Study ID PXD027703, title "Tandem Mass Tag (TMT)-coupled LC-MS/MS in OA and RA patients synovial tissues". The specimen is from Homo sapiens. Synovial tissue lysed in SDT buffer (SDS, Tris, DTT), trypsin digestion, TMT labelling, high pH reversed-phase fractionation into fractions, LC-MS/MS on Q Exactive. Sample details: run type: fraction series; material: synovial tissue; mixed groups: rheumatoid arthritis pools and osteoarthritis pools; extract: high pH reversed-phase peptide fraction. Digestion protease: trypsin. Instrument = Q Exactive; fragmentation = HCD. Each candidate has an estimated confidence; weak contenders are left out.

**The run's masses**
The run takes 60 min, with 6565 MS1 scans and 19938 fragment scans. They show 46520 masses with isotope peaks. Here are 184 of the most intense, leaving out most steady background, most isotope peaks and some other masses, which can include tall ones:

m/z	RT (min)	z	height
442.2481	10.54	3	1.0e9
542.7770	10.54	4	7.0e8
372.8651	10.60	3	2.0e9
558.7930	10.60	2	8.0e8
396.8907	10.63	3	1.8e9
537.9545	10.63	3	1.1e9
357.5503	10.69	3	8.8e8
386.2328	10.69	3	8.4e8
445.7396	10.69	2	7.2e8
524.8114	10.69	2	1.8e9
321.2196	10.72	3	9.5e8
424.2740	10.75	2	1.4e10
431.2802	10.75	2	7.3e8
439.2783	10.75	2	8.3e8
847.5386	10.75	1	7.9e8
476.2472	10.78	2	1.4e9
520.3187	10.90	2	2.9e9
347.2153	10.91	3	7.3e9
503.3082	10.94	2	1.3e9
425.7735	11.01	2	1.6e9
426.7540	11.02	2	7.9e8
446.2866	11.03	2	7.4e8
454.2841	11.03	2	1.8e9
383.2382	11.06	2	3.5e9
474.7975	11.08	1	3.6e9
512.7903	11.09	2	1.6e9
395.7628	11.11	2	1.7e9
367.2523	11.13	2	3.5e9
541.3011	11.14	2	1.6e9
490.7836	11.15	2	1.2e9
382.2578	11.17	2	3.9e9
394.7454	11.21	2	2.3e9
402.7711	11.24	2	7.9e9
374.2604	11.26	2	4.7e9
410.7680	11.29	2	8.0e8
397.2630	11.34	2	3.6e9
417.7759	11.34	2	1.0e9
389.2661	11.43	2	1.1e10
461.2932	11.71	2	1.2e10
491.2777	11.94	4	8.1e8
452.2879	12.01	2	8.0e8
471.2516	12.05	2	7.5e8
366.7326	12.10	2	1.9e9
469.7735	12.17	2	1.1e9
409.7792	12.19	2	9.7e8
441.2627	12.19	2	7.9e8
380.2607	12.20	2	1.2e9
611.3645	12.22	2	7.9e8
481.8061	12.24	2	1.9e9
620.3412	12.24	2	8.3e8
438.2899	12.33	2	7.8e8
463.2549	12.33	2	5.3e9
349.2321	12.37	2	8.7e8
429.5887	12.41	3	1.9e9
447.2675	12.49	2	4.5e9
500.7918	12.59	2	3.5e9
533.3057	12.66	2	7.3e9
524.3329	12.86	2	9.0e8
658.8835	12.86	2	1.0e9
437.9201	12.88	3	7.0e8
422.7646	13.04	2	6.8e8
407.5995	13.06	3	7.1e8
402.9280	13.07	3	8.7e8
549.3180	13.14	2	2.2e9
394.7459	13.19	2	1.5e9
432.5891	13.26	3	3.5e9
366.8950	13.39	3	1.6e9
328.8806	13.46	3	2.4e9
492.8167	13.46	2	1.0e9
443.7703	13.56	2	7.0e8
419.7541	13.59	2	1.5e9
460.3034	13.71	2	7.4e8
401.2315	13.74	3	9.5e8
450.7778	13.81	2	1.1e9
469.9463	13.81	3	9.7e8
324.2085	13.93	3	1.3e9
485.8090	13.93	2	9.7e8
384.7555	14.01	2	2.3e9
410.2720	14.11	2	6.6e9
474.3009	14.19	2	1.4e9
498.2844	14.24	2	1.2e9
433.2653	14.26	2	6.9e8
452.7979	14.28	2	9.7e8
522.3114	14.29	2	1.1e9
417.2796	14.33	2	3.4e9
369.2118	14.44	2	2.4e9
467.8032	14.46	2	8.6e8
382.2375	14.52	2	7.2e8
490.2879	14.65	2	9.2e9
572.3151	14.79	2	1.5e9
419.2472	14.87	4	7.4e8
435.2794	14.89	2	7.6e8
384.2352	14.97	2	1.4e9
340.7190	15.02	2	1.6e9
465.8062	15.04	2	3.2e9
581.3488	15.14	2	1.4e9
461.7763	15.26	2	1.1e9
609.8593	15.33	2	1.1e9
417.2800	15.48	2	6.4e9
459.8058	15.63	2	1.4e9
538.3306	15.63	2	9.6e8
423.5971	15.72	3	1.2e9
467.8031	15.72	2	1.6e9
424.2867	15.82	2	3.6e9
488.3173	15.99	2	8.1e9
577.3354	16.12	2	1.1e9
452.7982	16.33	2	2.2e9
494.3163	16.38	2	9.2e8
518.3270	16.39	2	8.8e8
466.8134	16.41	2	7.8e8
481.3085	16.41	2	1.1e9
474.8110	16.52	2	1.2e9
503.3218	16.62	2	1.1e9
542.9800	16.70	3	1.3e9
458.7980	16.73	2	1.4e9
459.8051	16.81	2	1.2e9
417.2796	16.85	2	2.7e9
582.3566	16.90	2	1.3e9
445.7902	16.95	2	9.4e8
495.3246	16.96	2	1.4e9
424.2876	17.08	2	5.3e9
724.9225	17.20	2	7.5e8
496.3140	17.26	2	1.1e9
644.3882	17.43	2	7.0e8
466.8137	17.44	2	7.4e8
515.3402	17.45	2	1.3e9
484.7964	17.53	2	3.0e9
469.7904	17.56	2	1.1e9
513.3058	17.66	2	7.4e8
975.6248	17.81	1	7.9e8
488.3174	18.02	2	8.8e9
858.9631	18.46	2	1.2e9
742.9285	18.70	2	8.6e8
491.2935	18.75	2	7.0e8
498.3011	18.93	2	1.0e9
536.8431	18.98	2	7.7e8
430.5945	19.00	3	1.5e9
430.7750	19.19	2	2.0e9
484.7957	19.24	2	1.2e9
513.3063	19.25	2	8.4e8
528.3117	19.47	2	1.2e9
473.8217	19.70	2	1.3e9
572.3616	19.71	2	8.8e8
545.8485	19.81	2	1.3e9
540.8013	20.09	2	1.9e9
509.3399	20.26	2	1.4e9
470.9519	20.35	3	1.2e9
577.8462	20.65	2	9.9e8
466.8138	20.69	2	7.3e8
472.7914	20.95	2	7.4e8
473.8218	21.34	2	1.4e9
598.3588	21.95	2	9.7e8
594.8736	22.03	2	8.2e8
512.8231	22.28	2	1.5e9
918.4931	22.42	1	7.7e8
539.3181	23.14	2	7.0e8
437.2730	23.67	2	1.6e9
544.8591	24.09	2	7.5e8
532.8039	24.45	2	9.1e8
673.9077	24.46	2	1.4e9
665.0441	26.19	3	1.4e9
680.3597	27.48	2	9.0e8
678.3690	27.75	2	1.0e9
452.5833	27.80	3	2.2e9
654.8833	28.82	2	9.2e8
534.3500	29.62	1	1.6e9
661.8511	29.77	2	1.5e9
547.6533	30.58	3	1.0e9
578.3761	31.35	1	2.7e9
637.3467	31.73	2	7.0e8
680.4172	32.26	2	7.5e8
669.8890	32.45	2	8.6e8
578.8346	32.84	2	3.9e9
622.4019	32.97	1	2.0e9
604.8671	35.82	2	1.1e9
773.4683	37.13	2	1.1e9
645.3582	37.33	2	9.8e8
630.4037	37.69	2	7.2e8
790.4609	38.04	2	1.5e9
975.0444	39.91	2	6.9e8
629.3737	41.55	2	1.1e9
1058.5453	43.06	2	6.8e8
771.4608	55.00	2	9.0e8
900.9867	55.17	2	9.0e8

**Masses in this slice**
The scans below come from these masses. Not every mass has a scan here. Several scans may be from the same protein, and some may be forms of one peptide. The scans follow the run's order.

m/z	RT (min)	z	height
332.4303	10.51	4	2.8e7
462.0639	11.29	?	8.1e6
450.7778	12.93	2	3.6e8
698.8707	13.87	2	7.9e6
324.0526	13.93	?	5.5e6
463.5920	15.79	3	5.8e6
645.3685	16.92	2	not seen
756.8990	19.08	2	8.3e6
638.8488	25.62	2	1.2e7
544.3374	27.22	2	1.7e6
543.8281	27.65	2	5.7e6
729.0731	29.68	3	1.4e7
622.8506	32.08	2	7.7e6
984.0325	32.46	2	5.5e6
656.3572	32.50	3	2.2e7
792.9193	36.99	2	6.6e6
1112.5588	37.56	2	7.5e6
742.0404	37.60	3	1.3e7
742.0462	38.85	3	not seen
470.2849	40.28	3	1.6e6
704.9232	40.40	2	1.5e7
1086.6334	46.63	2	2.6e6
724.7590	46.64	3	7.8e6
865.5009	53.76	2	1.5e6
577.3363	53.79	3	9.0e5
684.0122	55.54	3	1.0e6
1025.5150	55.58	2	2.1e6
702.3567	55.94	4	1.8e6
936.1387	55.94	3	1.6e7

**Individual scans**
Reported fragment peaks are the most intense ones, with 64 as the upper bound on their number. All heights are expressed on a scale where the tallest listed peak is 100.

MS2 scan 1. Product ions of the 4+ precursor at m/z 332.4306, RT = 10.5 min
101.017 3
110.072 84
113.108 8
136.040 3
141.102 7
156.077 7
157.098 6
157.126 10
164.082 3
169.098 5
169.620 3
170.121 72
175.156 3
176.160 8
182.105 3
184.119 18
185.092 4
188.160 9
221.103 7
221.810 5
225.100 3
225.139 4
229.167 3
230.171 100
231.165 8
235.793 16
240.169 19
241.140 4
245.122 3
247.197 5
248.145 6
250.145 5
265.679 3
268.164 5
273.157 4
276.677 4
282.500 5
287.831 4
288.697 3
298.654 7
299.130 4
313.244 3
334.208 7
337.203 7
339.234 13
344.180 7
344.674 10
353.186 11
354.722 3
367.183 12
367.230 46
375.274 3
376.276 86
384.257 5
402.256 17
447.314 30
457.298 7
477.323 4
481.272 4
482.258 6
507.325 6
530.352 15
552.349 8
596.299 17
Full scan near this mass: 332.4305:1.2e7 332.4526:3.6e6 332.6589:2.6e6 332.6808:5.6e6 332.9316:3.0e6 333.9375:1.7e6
Sequence: [TMT6plex]-HNN[Deamidated]HM[Oxidation]AK[TMT6plex] [0.70]; [TMT6plex]-HN[Deamidated]NHM[Oxidation]AK[TMT6plex] [0.25]
The site of the modification is ambiguous.
Matched peaks for the leading candidate: tag ion 230.17; y1 376.28; imm(H) 110.07; b1 367.23; y2 447.31; b1^2 184.12; b3 596.30; y3-64 530.35; a1 339.23; b4^2 367.18; b3^2 298.65; b2^2 241.14; b2 481.27; b4^3 245.12

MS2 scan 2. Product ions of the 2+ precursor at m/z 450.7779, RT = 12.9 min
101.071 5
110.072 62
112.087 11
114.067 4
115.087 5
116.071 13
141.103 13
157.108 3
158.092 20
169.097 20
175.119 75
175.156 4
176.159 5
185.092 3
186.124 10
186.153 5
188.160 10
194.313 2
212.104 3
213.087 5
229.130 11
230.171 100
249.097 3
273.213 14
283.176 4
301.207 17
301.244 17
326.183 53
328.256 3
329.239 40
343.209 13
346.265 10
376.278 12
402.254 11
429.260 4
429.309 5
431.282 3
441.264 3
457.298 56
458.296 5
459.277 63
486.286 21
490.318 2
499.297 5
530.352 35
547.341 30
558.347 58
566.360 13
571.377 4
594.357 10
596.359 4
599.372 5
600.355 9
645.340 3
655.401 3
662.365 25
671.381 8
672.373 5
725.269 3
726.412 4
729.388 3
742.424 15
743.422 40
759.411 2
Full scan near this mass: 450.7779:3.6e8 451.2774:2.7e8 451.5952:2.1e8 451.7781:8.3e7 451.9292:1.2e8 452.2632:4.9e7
Sequence: [TMT6plex]-ATVGPAR [0.30]; [TMT6plex]-ATGVAPR [0.20]; [TMT6plex]-ATVGAPR [0.20]
These differ by one swap of neighbours.
Matched peaks for the leading candidate: tag ion 230.17; y1 175.12; b4 558.35; y3-17 326.18; a4 530.35; y1-17 158.09; b1 301.21; a1 273.21; y3 343.21; imm(R-17) 112.09; b2 402.25; y2-17 229.13; y6 600.36; y5 499.30; b5 655.40; y1-18 157.11

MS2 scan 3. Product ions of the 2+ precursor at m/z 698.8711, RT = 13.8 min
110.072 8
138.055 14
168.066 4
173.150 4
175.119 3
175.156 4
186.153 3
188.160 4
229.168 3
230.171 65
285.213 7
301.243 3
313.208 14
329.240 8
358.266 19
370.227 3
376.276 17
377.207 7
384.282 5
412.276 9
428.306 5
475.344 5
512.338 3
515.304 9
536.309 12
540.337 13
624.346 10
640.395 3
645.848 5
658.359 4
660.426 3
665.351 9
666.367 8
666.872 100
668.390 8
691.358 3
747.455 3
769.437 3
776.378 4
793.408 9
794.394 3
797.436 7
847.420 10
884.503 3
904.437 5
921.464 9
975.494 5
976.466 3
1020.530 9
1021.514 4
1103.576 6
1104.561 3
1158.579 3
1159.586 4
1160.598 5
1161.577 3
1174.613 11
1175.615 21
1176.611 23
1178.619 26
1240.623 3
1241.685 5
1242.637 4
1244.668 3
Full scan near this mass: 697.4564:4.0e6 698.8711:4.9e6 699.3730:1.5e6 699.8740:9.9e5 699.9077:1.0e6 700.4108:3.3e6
Sequence: [TMT6plex]-M[Oxidation]VQQEC[Carbamidomethyl]K[TMT6plex] [0.90]
Matched peaks: precursor-64^2 666.87; tag ion 230.17; y1-18 358.27; y1 376.28; b3-64 540.34; y2 536.31; y3 665.35; b2-64 412.28; y4 793.41; y6 1020.53; y5 921.46; b4-64 668.39; b5-64 797.44; b1 377.21; y5-17 904.44; y4-17 776.38

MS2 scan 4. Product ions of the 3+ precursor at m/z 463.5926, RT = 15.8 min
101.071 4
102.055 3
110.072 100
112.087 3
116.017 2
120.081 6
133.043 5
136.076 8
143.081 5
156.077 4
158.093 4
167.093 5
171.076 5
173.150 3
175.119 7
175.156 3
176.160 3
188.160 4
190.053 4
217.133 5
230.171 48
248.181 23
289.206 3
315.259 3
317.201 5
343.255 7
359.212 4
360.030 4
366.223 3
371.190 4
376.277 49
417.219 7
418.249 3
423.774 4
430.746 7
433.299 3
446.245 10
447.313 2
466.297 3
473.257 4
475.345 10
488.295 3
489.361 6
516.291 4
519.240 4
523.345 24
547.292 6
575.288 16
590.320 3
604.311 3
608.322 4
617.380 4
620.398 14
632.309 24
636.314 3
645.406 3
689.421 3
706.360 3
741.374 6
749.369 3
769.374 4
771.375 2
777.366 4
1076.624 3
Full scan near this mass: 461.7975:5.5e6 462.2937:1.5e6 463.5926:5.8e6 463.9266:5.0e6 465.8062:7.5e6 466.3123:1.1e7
Sequence: [TMT6plex]-SEEGHPFK[TMT6plex] [0.95]
Matched peaks: imm(H) 110.07; y1 376.28; tag ion 230.17; y2 523.35; b4 632.31; b3 575.29; y3 620.40; b2 446.25; a3 547.29; a5 741.37; imm(F) 120.08; b1 317.20; b5 769.37; imm(E) 102.06; a2 418.25; a4 604.31; a1 289.21

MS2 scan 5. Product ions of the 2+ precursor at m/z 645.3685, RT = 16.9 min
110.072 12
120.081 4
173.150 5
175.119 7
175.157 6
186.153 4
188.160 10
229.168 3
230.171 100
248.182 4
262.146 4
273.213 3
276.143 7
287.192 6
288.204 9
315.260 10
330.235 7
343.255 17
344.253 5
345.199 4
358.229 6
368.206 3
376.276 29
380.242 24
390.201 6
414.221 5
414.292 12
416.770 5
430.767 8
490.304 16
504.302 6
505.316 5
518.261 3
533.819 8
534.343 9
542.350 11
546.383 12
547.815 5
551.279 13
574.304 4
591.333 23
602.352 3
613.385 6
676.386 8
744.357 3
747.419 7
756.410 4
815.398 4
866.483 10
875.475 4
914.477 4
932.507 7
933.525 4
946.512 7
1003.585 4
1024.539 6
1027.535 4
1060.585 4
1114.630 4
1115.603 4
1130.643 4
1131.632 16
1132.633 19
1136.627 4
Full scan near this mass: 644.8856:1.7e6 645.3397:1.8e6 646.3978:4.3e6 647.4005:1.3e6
Sequence: [TMT6plex]-C[Carbamidomethyl]AGPEAVK[TMT6plex] [0.90]
Matched peaks: tag ion 230.17; y1 376.28; y3 546.38; b1 390.20; b6 815.40; b3 518.26; b5 744.36

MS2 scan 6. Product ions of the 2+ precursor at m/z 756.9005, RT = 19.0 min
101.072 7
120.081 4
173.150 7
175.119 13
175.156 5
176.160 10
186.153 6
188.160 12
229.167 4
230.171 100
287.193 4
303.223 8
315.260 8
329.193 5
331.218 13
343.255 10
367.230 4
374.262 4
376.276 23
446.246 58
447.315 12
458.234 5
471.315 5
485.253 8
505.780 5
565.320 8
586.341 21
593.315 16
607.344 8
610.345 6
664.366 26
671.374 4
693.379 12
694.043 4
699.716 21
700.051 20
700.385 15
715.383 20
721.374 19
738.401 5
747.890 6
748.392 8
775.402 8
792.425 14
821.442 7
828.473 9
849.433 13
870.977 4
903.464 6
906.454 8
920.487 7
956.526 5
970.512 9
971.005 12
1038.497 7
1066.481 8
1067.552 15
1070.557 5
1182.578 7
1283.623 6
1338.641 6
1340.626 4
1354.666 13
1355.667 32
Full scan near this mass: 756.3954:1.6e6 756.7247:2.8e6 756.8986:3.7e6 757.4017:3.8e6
Sequence: [TMT6plex]-TDFQQGC[Carbamidomethyl]AK[TMT6plex] [0.99]
Matched peaks: tag ion 230.17; b2 446.25; y4 664.37; y1 376.28; b4 721.37; b3 593.32; y7 1067.55; y5 792.43; b5 849.43; b1 331.22; y2 447.32; a4 693.38; b7 1066.48; precursor-17^2 748.39; y5-17 775.40; y3 607.34; b6 906.45; a3 565.32; a1 303.22; y8 1182.58; imm(Q) 101.07; a7 1038.50; y6 920.49; a5 821.44; y6-17 903.46; precursor-18^2 747.89; imm(F) 120.08

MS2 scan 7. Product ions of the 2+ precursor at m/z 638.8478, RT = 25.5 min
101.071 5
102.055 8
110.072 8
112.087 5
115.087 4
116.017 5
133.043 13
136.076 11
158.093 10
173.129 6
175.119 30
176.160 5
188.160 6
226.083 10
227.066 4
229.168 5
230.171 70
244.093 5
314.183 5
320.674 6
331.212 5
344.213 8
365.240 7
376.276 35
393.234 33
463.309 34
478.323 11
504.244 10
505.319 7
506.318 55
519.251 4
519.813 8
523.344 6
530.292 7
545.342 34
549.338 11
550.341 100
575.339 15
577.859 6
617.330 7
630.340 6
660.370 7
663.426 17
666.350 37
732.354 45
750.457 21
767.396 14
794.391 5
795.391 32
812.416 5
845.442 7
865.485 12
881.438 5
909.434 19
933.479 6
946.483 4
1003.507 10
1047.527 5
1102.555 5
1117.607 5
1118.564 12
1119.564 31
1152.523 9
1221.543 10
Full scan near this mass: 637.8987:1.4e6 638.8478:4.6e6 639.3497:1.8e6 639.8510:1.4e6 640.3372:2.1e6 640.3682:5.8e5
Sequence: [TMT6plex]-NC[Carbamidomethyl]IDITGVR [0.99]
Matched peaks: tag ion 230.17; b4 732.35; y5 545.34; y1 175.12; imm(C(cam)) 133.04; y1-17 158.09; b7 1003.51; b2 504.24; b1 344.21; b3 617.33; y6 660.37; b5 845.44; precursor-17^2 630.34; y8 933.48; b8 1102.56; y3 331.21; imm(R-17) 112.09; y3-17 314.18; b6 946.48

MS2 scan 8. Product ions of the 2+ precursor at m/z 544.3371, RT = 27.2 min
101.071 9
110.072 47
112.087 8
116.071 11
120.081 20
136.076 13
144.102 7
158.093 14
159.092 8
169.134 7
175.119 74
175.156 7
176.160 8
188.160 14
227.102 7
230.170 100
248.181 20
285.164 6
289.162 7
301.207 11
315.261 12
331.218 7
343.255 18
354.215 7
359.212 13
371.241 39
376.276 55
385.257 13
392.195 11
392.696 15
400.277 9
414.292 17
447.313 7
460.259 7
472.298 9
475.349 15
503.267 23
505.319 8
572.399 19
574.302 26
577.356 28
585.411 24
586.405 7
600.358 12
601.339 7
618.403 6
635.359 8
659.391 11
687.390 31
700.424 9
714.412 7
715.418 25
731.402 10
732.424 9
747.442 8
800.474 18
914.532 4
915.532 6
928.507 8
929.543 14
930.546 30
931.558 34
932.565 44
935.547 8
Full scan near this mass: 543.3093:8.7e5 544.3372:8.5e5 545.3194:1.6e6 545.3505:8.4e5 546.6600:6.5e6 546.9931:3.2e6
Sequence: [TMT6plex]-TGDALLIR [0.99]
Matched peaks: tag ion 230.17; y1 175.12; b5 687.39; b4 574.30; y5 585.41; b3 503.27; b6 800.47; y1-17 158.09; a5 659.39; y6 700.42; imm(R-17) 112.09; b1 331.22

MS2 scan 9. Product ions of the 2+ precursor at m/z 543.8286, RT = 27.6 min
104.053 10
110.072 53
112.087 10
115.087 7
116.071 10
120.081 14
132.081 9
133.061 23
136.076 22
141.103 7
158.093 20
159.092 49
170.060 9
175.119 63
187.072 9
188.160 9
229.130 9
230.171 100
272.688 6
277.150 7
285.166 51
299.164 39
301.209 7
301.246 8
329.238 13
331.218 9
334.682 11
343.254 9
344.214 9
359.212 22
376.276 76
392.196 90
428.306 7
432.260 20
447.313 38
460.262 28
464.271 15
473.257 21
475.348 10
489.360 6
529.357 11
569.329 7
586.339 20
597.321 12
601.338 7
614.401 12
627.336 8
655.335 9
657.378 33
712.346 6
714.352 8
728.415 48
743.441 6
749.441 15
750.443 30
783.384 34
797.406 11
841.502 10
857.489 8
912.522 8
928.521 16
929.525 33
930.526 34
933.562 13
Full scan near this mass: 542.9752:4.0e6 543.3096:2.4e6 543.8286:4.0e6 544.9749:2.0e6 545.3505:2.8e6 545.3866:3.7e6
Sequence: [TMT6plex]-NELAALAR [0.99]
Matched peaks: tag ion 230.17; y1 175.12; b5 728.42; b4 657.38; b2 473.26; b3 586.34; y1-17 158.09; y6 614.40; imm(R-17) 112.09; b6 841.50; b1 344.21; y2-17 229.13; y7 743.44

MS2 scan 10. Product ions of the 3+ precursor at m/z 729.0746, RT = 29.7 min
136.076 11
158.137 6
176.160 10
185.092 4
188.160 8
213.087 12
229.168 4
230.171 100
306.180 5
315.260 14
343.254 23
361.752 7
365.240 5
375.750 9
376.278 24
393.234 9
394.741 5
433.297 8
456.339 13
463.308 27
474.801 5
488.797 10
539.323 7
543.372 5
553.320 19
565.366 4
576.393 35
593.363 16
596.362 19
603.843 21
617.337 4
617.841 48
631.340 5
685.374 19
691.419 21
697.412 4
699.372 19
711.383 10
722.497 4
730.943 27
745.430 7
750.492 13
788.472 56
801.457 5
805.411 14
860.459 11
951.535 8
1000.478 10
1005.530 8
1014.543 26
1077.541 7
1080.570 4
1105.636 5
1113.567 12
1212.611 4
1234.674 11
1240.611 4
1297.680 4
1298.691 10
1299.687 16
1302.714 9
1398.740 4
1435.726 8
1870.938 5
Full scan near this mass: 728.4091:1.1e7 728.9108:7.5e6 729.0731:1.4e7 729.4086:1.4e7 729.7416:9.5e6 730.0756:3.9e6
Sequence: [TMT6plex]-YK[TMT6plex]PEEEYPDLSK[TMT6plex] [0.99]
Matched peaks: tag ion 230.17; y5 788.47; b6^2 617.84; y3 576.39; y2 463.31; y1 376.28; y4 691.42; b5^2 553.32; b7^2 699.37; b9^2 805.41; b2 750.49; int PD 213.09; imm(Y) 136.08; b6 1234.67; b4^2 488.80; b1 393.23; b2^2 375.75; y6 951.54; y10 1435.73; y5^2 394.74; a1 365.24; b5 1105.64; y7 1080.57; a2 722.50; int PD-28 185.09

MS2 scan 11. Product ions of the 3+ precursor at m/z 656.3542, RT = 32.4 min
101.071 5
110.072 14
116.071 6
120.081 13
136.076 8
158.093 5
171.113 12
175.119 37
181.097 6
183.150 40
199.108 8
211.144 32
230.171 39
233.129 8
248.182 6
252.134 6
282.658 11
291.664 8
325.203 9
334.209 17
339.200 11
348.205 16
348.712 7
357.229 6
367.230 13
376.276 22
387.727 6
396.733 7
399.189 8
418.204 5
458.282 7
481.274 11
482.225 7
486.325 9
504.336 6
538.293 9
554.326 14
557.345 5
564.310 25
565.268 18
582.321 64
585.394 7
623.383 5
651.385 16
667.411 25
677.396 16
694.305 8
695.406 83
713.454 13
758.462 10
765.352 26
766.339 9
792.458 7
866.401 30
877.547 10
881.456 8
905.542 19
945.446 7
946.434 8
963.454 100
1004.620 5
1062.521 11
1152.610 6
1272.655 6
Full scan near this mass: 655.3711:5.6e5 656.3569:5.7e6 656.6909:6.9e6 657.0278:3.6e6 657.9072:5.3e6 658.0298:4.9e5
Sequence: [TMT6plex]-HGGTIPIVPTAEFQDR [0.90]
Matched peaks: y8 963.45; b5 695.41; b4 582.32; int IP-28 183.15; tag ion 230.17; y1 175.12; int IP 211.14; y7 866.40; y6 765.35; a5 667.41; b4-18 564.31; b7 905.54; y4 565.27; b5-18 677.40; b5^2 348.21; a4 554.33; imm(H) 110.07; imm(F) 120.08; b1 367.23; int PT-28 171.11; b3 481.27; b4-18^2 282.66; b5-18^2 339.20; y9 1062.52; a7 877.55; y8-17 946.43; int PTAE 399.19; b4^2 291.66; int PT 199.11; y8-18 945.45; b6^2 396.73; b6 792.46; int PT-18 181.10; y11 1272.66; b6-18^2 387.73; y3 418.20; imm(Q) 101.07; y1-17 158.09; b8 1004.62

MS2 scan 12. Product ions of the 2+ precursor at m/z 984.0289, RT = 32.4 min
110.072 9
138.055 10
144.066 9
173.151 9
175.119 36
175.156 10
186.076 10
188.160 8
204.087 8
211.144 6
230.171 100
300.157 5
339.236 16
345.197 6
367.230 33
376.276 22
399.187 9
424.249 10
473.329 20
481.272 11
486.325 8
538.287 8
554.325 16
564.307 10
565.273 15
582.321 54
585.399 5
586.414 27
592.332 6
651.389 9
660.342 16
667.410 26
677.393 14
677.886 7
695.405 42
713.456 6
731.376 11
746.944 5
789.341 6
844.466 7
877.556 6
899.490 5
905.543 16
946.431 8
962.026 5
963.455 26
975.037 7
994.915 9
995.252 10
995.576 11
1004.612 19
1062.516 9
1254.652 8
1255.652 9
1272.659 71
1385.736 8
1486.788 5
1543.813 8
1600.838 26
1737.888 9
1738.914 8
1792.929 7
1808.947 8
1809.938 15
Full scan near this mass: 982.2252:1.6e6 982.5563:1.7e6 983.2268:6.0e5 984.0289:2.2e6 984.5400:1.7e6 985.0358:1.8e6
The same neutral mass as scan 11, in a different charge state and at about the same time. Recurring here: that scan's b5, b7, b8, y1, y4, y8, y9 and y11.
Sequence: [TMT6plex]-HGGTIPIVPTAEFQDR [0.99]
Matched peaks: tag ion 230.17; y11 1272.66; b4 582.32; b5 695.41; y1 175.12; b1 367.23; y15 1600.84; a5 667.41; y8 963.46; b8 1004.61; a4 554.33; a1 339.24; b7 905.54; y4 565.27; b5-18 677.39; b3 481.27; b4-18 564.31; b2 424.25; imm(H) 110.07; y9 1062.52; y11-18+i 1255.65; int PTAE 399.19; y14 1543.81; y8-17 946.43; y11-18 1254.65; y12 1385.74; precursor-18^2 975.04; b15 1792.93; int IP 211.14; y13 1486.79

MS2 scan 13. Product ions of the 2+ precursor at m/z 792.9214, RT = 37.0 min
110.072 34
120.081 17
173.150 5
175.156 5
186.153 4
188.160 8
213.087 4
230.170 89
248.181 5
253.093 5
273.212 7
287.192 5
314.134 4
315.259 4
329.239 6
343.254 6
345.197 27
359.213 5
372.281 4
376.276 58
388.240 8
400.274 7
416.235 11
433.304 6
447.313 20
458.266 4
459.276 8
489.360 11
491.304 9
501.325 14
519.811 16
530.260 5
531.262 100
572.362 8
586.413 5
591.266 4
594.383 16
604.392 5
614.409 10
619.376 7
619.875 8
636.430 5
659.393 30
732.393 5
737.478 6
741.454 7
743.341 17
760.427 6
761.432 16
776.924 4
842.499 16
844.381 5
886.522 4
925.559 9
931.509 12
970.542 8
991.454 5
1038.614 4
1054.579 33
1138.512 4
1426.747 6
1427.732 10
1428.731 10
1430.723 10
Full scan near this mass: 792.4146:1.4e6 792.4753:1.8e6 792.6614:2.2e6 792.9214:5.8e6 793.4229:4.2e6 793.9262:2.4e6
Sequence: [TMT6plex]-DADPDTFFAK[TMT6plex] [0.99]
Matched peaks: b3 531.26; tag ion 230.17; y1 376.28; y7 1054.58; b1 345.20; y2 447.31; b5 743.34; imm(F) 120.08; y3 594.38; y5 842.50; b2 416.24; a2 388.24; y4 741.45; b7 991.45; int DP 213.09; int PDT 314.13

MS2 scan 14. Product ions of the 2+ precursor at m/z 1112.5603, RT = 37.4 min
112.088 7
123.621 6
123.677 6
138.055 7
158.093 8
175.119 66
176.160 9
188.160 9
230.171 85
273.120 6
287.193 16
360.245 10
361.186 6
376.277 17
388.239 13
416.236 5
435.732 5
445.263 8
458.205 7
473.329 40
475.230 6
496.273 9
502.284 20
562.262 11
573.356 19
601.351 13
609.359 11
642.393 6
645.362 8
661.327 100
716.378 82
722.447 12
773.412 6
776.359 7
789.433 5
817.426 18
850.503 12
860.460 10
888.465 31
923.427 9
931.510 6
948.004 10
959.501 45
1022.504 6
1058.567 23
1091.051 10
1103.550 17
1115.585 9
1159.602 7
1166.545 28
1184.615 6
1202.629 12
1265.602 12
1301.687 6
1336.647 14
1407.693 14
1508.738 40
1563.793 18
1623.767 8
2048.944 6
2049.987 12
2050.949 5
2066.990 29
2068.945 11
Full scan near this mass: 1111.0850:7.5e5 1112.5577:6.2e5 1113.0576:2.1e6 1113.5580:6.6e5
Sequence: [TMT6plex]-GTGGVDTAAVGSVFDVSNADR [0.99]
Matched peaks: y6 661.33; tag ion 230.17; b6 716.38; y1 175.12; b9 959.50; y15 1508.74; b8 888.47; y11 1166.55; b10 1058.57; b4 502.28; a5 573.36; b15 1563.79; b7 817.43; precursor-18^2 1103.55; b1 287.19; y14 1407.69; y13 1336.65; b5 601.35; b2 388.24; y12 1265.60; b12 1202.63; b20 2049.99; y5 562.26; a2 360.25; y8 923.43; b11 1115.59; y1-17 158.09; y16 1623.77; b3 445.26; y7 776.36; y4-17 458.21; imm(R-17) 112.09; a9 931.51; y4 475.23; b13 1301.69; y3 361.19; y2-17 273.12; b12-18 1184.62; y9 1022.50; a7 789.43

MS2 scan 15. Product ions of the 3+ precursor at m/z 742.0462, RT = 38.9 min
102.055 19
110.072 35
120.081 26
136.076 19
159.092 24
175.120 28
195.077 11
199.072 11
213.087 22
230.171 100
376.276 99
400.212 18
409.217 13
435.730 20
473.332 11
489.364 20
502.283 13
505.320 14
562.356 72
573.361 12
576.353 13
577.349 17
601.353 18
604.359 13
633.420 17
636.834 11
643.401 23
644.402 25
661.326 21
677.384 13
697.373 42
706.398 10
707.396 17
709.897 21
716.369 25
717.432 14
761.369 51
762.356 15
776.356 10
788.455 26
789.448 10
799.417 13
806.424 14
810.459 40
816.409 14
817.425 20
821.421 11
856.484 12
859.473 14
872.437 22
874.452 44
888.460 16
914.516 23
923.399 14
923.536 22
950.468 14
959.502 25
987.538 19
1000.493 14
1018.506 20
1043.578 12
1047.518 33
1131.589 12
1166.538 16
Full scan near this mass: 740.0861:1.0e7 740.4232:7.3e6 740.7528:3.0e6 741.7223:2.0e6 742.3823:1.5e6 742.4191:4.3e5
The same neutral mass as scan 14, in a different charge state. The peaks in common include that scan's b6, b7, b8, b9, y1, y6, y7 and y11.
Sequence: [TMT6plex]-GTGGVDTAAVGSVFDVSNADR [0.90]
Matched peaks: tag ion 230.17; y1 175.12; imm(F) 120.08; b6 716.37; b9 959.50; y6 661.33; b7 817.43; b5 601.35; y11 1166.54; b8 888.46; b7-18 799.42; b4 502.28; a5 573.36; y7 776.36

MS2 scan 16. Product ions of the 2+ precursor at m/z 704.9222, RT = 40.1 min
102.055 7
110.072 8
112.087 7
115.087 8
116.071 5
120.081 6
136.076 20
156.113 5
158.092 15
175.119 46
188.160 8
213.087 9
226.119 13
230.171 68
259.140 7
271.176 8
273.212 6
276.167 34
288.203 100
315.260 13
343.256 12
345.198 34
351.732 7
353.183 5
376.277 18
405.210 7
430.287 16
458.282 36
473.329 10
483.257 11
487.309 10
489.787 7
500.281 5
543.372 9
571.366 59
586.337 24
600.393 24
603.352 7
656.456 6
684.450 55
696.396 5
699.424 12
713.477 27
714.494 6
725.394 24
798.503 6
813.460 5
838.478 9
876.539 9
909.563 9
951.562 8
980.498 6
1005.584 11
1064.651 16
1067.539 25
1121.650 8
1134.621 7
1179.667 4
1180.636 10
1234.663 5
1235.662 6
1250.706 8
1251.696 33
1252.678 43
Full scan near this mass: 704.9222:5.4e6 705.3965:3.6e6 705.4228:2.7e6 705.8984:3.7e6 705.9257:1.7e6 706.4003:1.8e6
Sequence: [TMT6plex]-DLLLPQPDLR [0.99]
Matched peaks: y2 288.20; tag ion 230.17; b3 571.37; b4 684.45; y1 175.12; b2 458.28; b1 345.20; y6 725.39; a2 430.29; y9 1064.65; y1-17 158.09; int PQ 226.12; y4-17 483.26; y7 838.48; int PD 213.09; a3 543.37; b6 909.56; y2-17 271.18; y8 951.56; b8 1121.65; imm(R-17) 112.09; a4 656.46; y4 500.28

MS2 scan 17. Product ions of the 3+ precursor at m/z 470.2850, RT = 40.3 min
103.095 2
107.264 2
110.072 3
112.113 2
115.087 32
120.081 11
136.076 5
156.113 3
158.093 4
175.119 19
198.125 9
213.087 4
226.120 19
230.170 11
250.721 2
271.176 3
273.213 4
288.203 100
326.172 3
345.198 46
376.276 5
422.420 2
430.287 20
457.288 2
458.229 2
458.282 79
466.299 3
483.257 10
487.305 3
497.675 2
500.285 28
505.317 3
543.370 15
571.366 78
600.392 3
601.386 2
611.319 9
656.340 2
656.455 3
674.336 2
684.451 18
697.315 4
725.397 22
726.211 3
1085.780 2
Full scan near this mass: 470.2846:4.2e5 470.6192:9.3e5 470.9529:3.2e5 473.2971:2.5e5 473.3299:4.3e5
The same neutral mass as scan 16, in a different charge state and at about the same time. Recurring here: that scan's b1, b2, b3, b4, y1, y2, y4 and y6.
Sequence: [TMT6plex]-DLLLPQPDLR [0.99]
Matched peaks: y2 288.20; b2 458.28; b3 571.37; b1 345.20; y4 500.29; y6 725.40; a2 430.29; y1 175.12; int PQ 226.12; b4 684.45; a3 543.37; tag ion 230.17; y4-17 483.26; int PQ-28 198.13; y5-17 611.32; y1-17 158.09; int PD 213.09; y2-17 271.18; a4 656.46; int PDL 326.17

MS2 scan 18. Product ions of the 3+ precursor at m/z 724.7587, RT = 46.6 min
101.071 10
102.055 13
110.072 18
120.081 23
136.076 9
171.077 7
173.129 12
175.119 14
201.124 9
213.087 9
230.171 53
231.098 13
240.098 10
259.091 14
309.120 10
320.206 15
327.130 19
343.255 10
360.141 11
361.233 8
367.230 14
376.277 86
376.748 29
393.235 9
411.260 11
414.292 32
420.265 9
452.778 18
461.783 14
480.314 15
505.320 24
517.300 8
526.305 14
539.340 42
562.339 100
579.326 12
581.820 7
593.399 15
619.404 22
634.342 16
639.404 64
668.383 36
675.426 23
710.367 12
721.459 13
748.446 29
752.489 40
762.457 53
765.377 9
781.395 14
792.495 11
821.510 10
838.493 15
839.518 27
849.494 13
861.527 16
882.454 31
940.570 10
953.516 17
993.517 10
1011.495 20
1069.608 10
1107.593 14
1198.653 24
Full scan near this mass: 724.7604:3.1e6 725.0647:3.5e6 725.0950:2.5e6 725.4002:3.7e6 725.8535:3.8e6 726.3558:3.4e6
Sequence: [TMT6plex]-IAPQLSTEELVSLGEK[TMT6plex] [0.99]
Matched peaks: y3 562.34; y1 376.28; b4 639.40; tag ion 230.17; y5 762.46; b5 752.49; b2 414.29; b6 839.52; y2 505.32; b9 1198.65; y4 675.43; y6 861.53; int EE 259.09; imm(E) 102.06; int TE 231.10; int LS-28 173.13; int TEE 360.14; b8 1069.61; imm(Q) 101.07; b1 343.26; b6-18 821.51; b7 940.57; int TE-18 213.09; int LS 201.12

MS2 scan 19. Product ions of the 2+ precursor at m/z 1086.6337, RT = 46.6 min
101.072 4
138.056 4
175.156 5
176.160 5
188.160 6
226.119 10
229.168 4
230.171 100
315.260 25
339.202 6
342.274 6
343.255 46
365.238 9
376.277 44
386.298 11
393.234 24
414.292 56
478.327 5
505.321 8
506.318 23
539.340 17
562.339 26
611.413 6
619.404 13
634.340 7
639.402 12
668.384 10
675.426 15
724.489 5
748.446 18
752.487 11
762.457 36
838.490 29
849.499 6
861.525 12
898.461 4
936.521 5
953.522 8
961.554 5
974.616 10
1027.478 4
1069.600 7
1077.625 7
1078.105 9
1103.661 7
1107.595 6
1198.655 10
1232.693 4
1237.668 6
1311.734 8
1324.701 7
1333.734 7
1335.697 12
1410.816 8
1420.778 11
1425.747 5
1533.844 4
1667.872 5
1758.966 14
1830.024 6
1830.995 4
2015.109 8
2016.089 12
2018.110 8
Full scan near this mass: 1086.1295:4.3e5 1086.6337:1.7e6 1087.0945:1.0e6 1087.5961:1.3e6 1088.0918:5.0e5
The same neutral mass as scan 18, in a different charge state and at about the same time. The peaks in common include that scan's b8, b9, y1, y2, y3, y4, y5 and y6.
Sequence: [TMT6plex]-IAPQLSTEELVSLGEK[TMT6plex] [0.99]
Matched peaks: tag ion 230.17; b2 414.29; b1 343.26; y1 376.28; y5 762.46; y3 562.34; a1 315.26; y4 675.43; y14 1758.97; b4 639.40; y6 861.53; b5 752.49; a2 386.30; y11 1420.78; y7 974.62; b9 1198.66; int PQ 226.12; precursor-17^2 1078.11; y2 505.32; b10 1311.73; b11 1410.82; y8 1103.66; precursor-18^2 1077.63; b8 1069.60; y10 1333.73; a4 611.41; int PQL 339.20; y15 1830.02; a5 724.49; y9 1232.69; y12 1533.84; imm(Q) 101.07

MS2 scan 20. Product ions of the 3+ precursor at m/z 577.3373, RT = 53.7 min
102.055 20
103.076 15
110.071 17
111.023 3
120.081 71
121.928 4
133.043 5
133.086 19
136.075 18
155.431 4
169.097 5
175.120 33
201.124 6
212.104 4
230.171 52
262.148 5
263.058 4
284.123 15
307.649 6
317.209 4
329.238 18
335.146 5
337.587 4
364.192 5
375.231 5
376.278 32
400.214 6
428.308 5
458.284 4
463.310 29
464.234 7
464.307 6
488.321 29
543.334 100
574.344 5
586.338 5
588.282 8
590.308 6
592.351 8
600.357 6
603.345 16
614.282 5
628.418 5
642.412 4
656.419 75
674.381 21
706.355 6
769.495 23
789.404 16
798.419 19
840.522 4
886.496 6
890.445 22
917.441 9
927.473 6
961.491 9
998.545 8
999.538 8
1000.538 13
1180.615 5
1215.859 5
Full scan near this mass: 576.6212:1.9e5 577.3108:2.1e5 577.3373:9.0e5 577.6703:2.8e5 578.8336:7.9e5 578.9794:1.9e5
Sequence: [TMT6plex]-VVDLLATDADIISR [0.99]
Matched peaks: b3 543.33; b4 656.42; tag ion 230.17; y1 175.12; y4 488.32; b5 769.50; y8 890.45; y6 674.38; b1 329.24; y5 603.35; y7 789.40; y9 961.49; int IS 201.12; y3 375.23; y2 262.15; b2 428.31; a4 628.42

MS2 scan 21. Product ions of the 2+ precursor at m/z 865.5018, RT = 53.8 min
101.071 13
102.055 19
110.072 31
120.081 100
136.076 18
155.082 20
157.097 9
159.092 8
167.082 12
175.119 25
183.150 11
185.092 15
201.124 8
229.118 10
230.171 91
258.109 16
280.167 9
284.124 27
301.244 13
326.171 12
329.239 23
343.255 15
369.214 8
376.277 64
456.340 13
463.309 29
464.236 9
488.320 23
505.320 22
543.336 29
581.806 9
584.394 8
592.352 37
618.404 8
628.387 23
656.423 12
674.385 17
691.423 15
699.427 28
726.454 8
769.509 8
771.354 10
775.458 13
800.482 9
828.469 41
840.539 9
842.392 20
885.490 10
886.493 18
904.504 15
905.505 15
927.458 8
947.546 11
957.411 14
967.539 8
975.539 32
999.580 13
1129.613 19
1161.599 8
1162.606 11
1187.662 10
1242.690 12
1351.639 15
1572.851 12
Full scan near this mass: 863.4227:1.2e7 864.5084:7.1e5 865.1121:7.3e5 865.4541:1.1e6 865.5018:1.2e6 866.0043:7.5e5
Same neutral mass as scan 20, in a different charge state and at about the same time. Shared peaks include that scan's b1, b3, b4, b5, y1, y4 and y6.
Sequence: [TMT6plex]-VVDLLATDADIISR [0.99]
Matched peaks: tag ion 230.17; b3 543.34; y1 175.12; b1 329.24; y4 488.32; y6 674.39; a1 301.24; b10 1242.69; b4 656.42; y11 1187.66; b6 840.54; b5 769.51

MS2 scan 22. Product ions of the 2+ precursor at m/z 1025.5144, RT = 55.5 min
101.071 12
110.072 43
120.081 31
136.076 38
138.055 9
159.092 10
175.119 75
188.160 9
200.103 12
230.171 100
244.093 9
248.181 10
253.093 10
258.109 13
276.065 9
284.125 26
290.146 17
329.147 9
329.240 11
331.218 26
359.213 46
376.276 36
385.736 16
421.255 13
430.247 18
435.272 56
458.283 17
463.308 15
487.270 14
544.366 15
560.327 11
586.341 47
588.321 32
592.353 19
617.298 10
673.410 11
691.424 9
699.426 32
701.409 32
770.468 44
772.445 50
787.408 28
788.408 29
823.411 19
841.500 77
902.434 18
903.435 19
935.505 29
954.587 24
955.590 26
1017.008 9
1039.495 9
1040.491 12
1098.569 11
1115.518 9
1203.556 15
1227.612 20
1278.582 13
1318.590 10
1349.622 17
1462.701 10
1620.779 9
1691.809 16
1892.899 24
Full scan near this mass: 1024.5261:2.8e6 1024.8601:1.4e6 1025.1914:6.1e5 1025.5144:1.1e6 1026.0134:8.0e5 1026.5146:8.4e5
Sequence: [TMT6plex]-EAGTLAYYEIC[Carbamidomethyl]DFLR [0.99]
Matched peaks: tag ion 230.17; y1 175.12; y3 435.27; b6 772.45; b1 359.21; imm(Y) 136.08; b4 588.32; b5 701.41; imm(F) 120.08; b7 935.51; a1 331.22; b9 1227.61; y6 823.41; b2 430.25; y10 1349.62; y14 1691.81; b3 487.27; y9 1278.58; a4 560.33; b8 1098.57; a5 673.41; y11 1462.70; precursor-17^2 1017.01; y13 1620.78; y8 1115.52

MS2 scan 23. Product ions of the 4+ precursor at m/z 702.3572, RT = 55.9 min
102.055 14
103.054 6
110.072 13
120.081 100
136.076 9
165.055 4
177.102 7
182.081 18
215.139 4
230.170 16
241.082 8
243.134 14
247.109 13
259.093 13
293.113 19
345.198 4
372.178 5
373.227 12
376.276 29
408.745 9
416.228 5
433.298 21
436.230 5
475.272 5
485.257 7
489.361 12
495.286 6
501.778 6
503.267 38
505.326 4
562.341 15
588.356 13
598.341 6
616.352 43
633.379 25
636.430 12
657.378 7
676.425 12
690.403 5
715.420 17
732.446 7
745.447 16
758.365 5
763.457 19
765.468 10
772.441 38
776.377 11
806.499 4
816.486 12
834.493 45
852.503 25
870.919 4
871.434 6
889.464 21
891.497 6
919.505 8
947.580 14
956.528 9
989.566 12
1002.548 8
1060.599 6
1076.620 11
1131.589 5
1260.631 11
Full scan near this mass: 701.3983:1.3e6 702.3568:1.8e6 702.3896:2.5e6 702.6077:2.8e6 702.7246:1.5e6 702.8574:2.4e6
Sequence: [TMT6plex]-DASIVGFFDDSFSEAHSEFLK[TMT6plex] [0.99]
Matched peaks: imm(F) 120.08; y5-18 834.49; b4 616.35; b6 772.44; b3 503.27; y1 376.28; y5 852.50; b5 715.42; tag ion 230.17; imm(E) 102.06; imm(H) 110.07; a4 588.36; y6 989.57; y2 489.36; y3 636.43; y4 765.47; b7 919.51; b3-18 485.26; b4-18 598.34; y6^2 495.29; y7 1060.60; a3 475.27; y13^2 870.92; b1 345.20

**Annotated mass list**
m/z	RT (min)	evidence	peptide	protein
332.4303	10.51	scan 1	[TMT6plex]-HNN[Deamidated]HM[Oxidation]AK[TMT6plex] (site uncertain)	CKM (or a close relative)
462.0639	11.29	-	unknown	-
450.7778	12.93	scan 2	[TMT6plex]-ATVGPAR (only a guess)	-
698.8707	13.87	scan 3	[TMT6plex]-M[Oxidation]VQQEC[Carbamidomethyl]K[TMT6plex]	AFM
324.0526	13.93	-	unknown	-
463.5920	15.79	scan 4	[TMT6plex]-SEEGHPFK[TMT6plex]	RTN3
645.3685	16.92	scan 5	[TMT6plex]-C[Carbamidomethyl]AGPEAVK[TMT6plex]	LRG1
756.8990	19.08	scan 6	[TMT6plex]-TDFQQGC[Carbamidomethyl]AK[TMT6plex]	ETHE1
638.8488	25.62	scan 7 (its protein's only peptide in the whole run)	[TMT6plex]-NC[Carbamidomethyl]IDITGVR	LMAN2 (rests on one peptide)
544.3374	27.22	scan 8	[TMT6plex]-TGDALLIR	ETHE1
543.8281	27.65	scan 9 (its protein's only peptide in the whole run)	[TMT6plex]-NELAALAR	PODN (rests on one peptide)
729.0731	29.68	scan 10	[TMT6plex]-YK[TMT6plex]PEEEYPDLSK[TMT6plex]	CKM
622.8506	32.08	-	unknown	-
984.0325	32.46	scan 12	[TMT6plex]-HGGTIPIVPTAEFQDR	GLUD1
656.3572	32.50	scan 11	[TMT6plex]-HGGTIPIVPTAEFQDR	GLUD1
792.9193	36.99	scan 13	[TMT6plex]-DADPDTFFAK[TMT6plex]	AFM
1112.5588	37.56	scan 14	[TMT6plex]-GTGGVDTAAVGSVFDVSNADR	CKM
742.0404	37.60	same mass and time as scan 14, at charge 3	[TMT6plex]-GTGGVDTAAVGSVFDVSNADR	CKM
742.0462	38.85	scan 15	[TMT6plex]-GTGGVDTAAVGSVFDVSNADR	CKM
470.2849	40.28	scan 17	[TMT6plex]-DLLLPQPDLR	LRG1
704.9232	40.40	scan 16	[TMT6plex]-DLLLPQPDLR	LRG1
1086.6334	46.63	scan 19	[TMT6plex]-IAPQLSTEELVSLGEK[TMT6plex]	AFM
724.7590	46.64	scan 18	[TMT6plex]-IAPQLSTEELVSLGEK[TMT6plex]	AFM
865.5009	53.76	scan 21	[TMT6plex]-VVDLLATDADIISR	ADSS1
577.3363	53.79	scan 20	[TMT6plex]-VVDLLATDADIISR	ADSS1
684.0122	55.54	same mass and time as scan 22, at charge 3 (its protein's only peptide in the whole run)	[TMT6plex]-EAGTLAYYEIC[Carbamidomethyl]DFLR	CHI3L1 (rests on one peptide)
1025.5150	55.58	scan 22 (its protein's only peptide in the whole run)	[TMT6plex]-EAGTLAYYEIC[Carbamidomethyl]DFLR	CHI3L1 (rests on one peptide)
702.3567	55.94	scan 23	[TMT6plex]-DASIVGFFDDSFSEAHSEFLK[TMT6plex]	PDIA3
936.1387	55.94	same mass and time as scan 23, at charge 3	[TMT6plex]-DASIVGFFDDSFSEAHSEFLK[TMT6plex]	PDIA3

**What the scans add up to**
- Scans 1, 10, 14 and 15: 3 peptides of Creatine kinase M-type (CKM, P06732). These scans cover residues 14-32 and 321-341 of its 381 residues. 1 of the peptides could also come from a close relative.
- Scans 3, 13, 18 and 19: 3 peptides of Afamin (AFM, P43652). These scans cover residues 344-353, 411-417 and 438-453 of its 599 residues.
- Scans 5, 16 and 17: 2 peptides of Leucine-rich alpha-2-glycoprotein (LRG1, P02750). These scans cover residues 230-239 and 329-336 of its 347 residues.
- Scans 6 and 8: 2 peptides of Persulfide dioxygenase ETHE1, mitochondrial (ETHE1, O95571). These scans cover residues 152-159 and 164-172 of its 254 residues.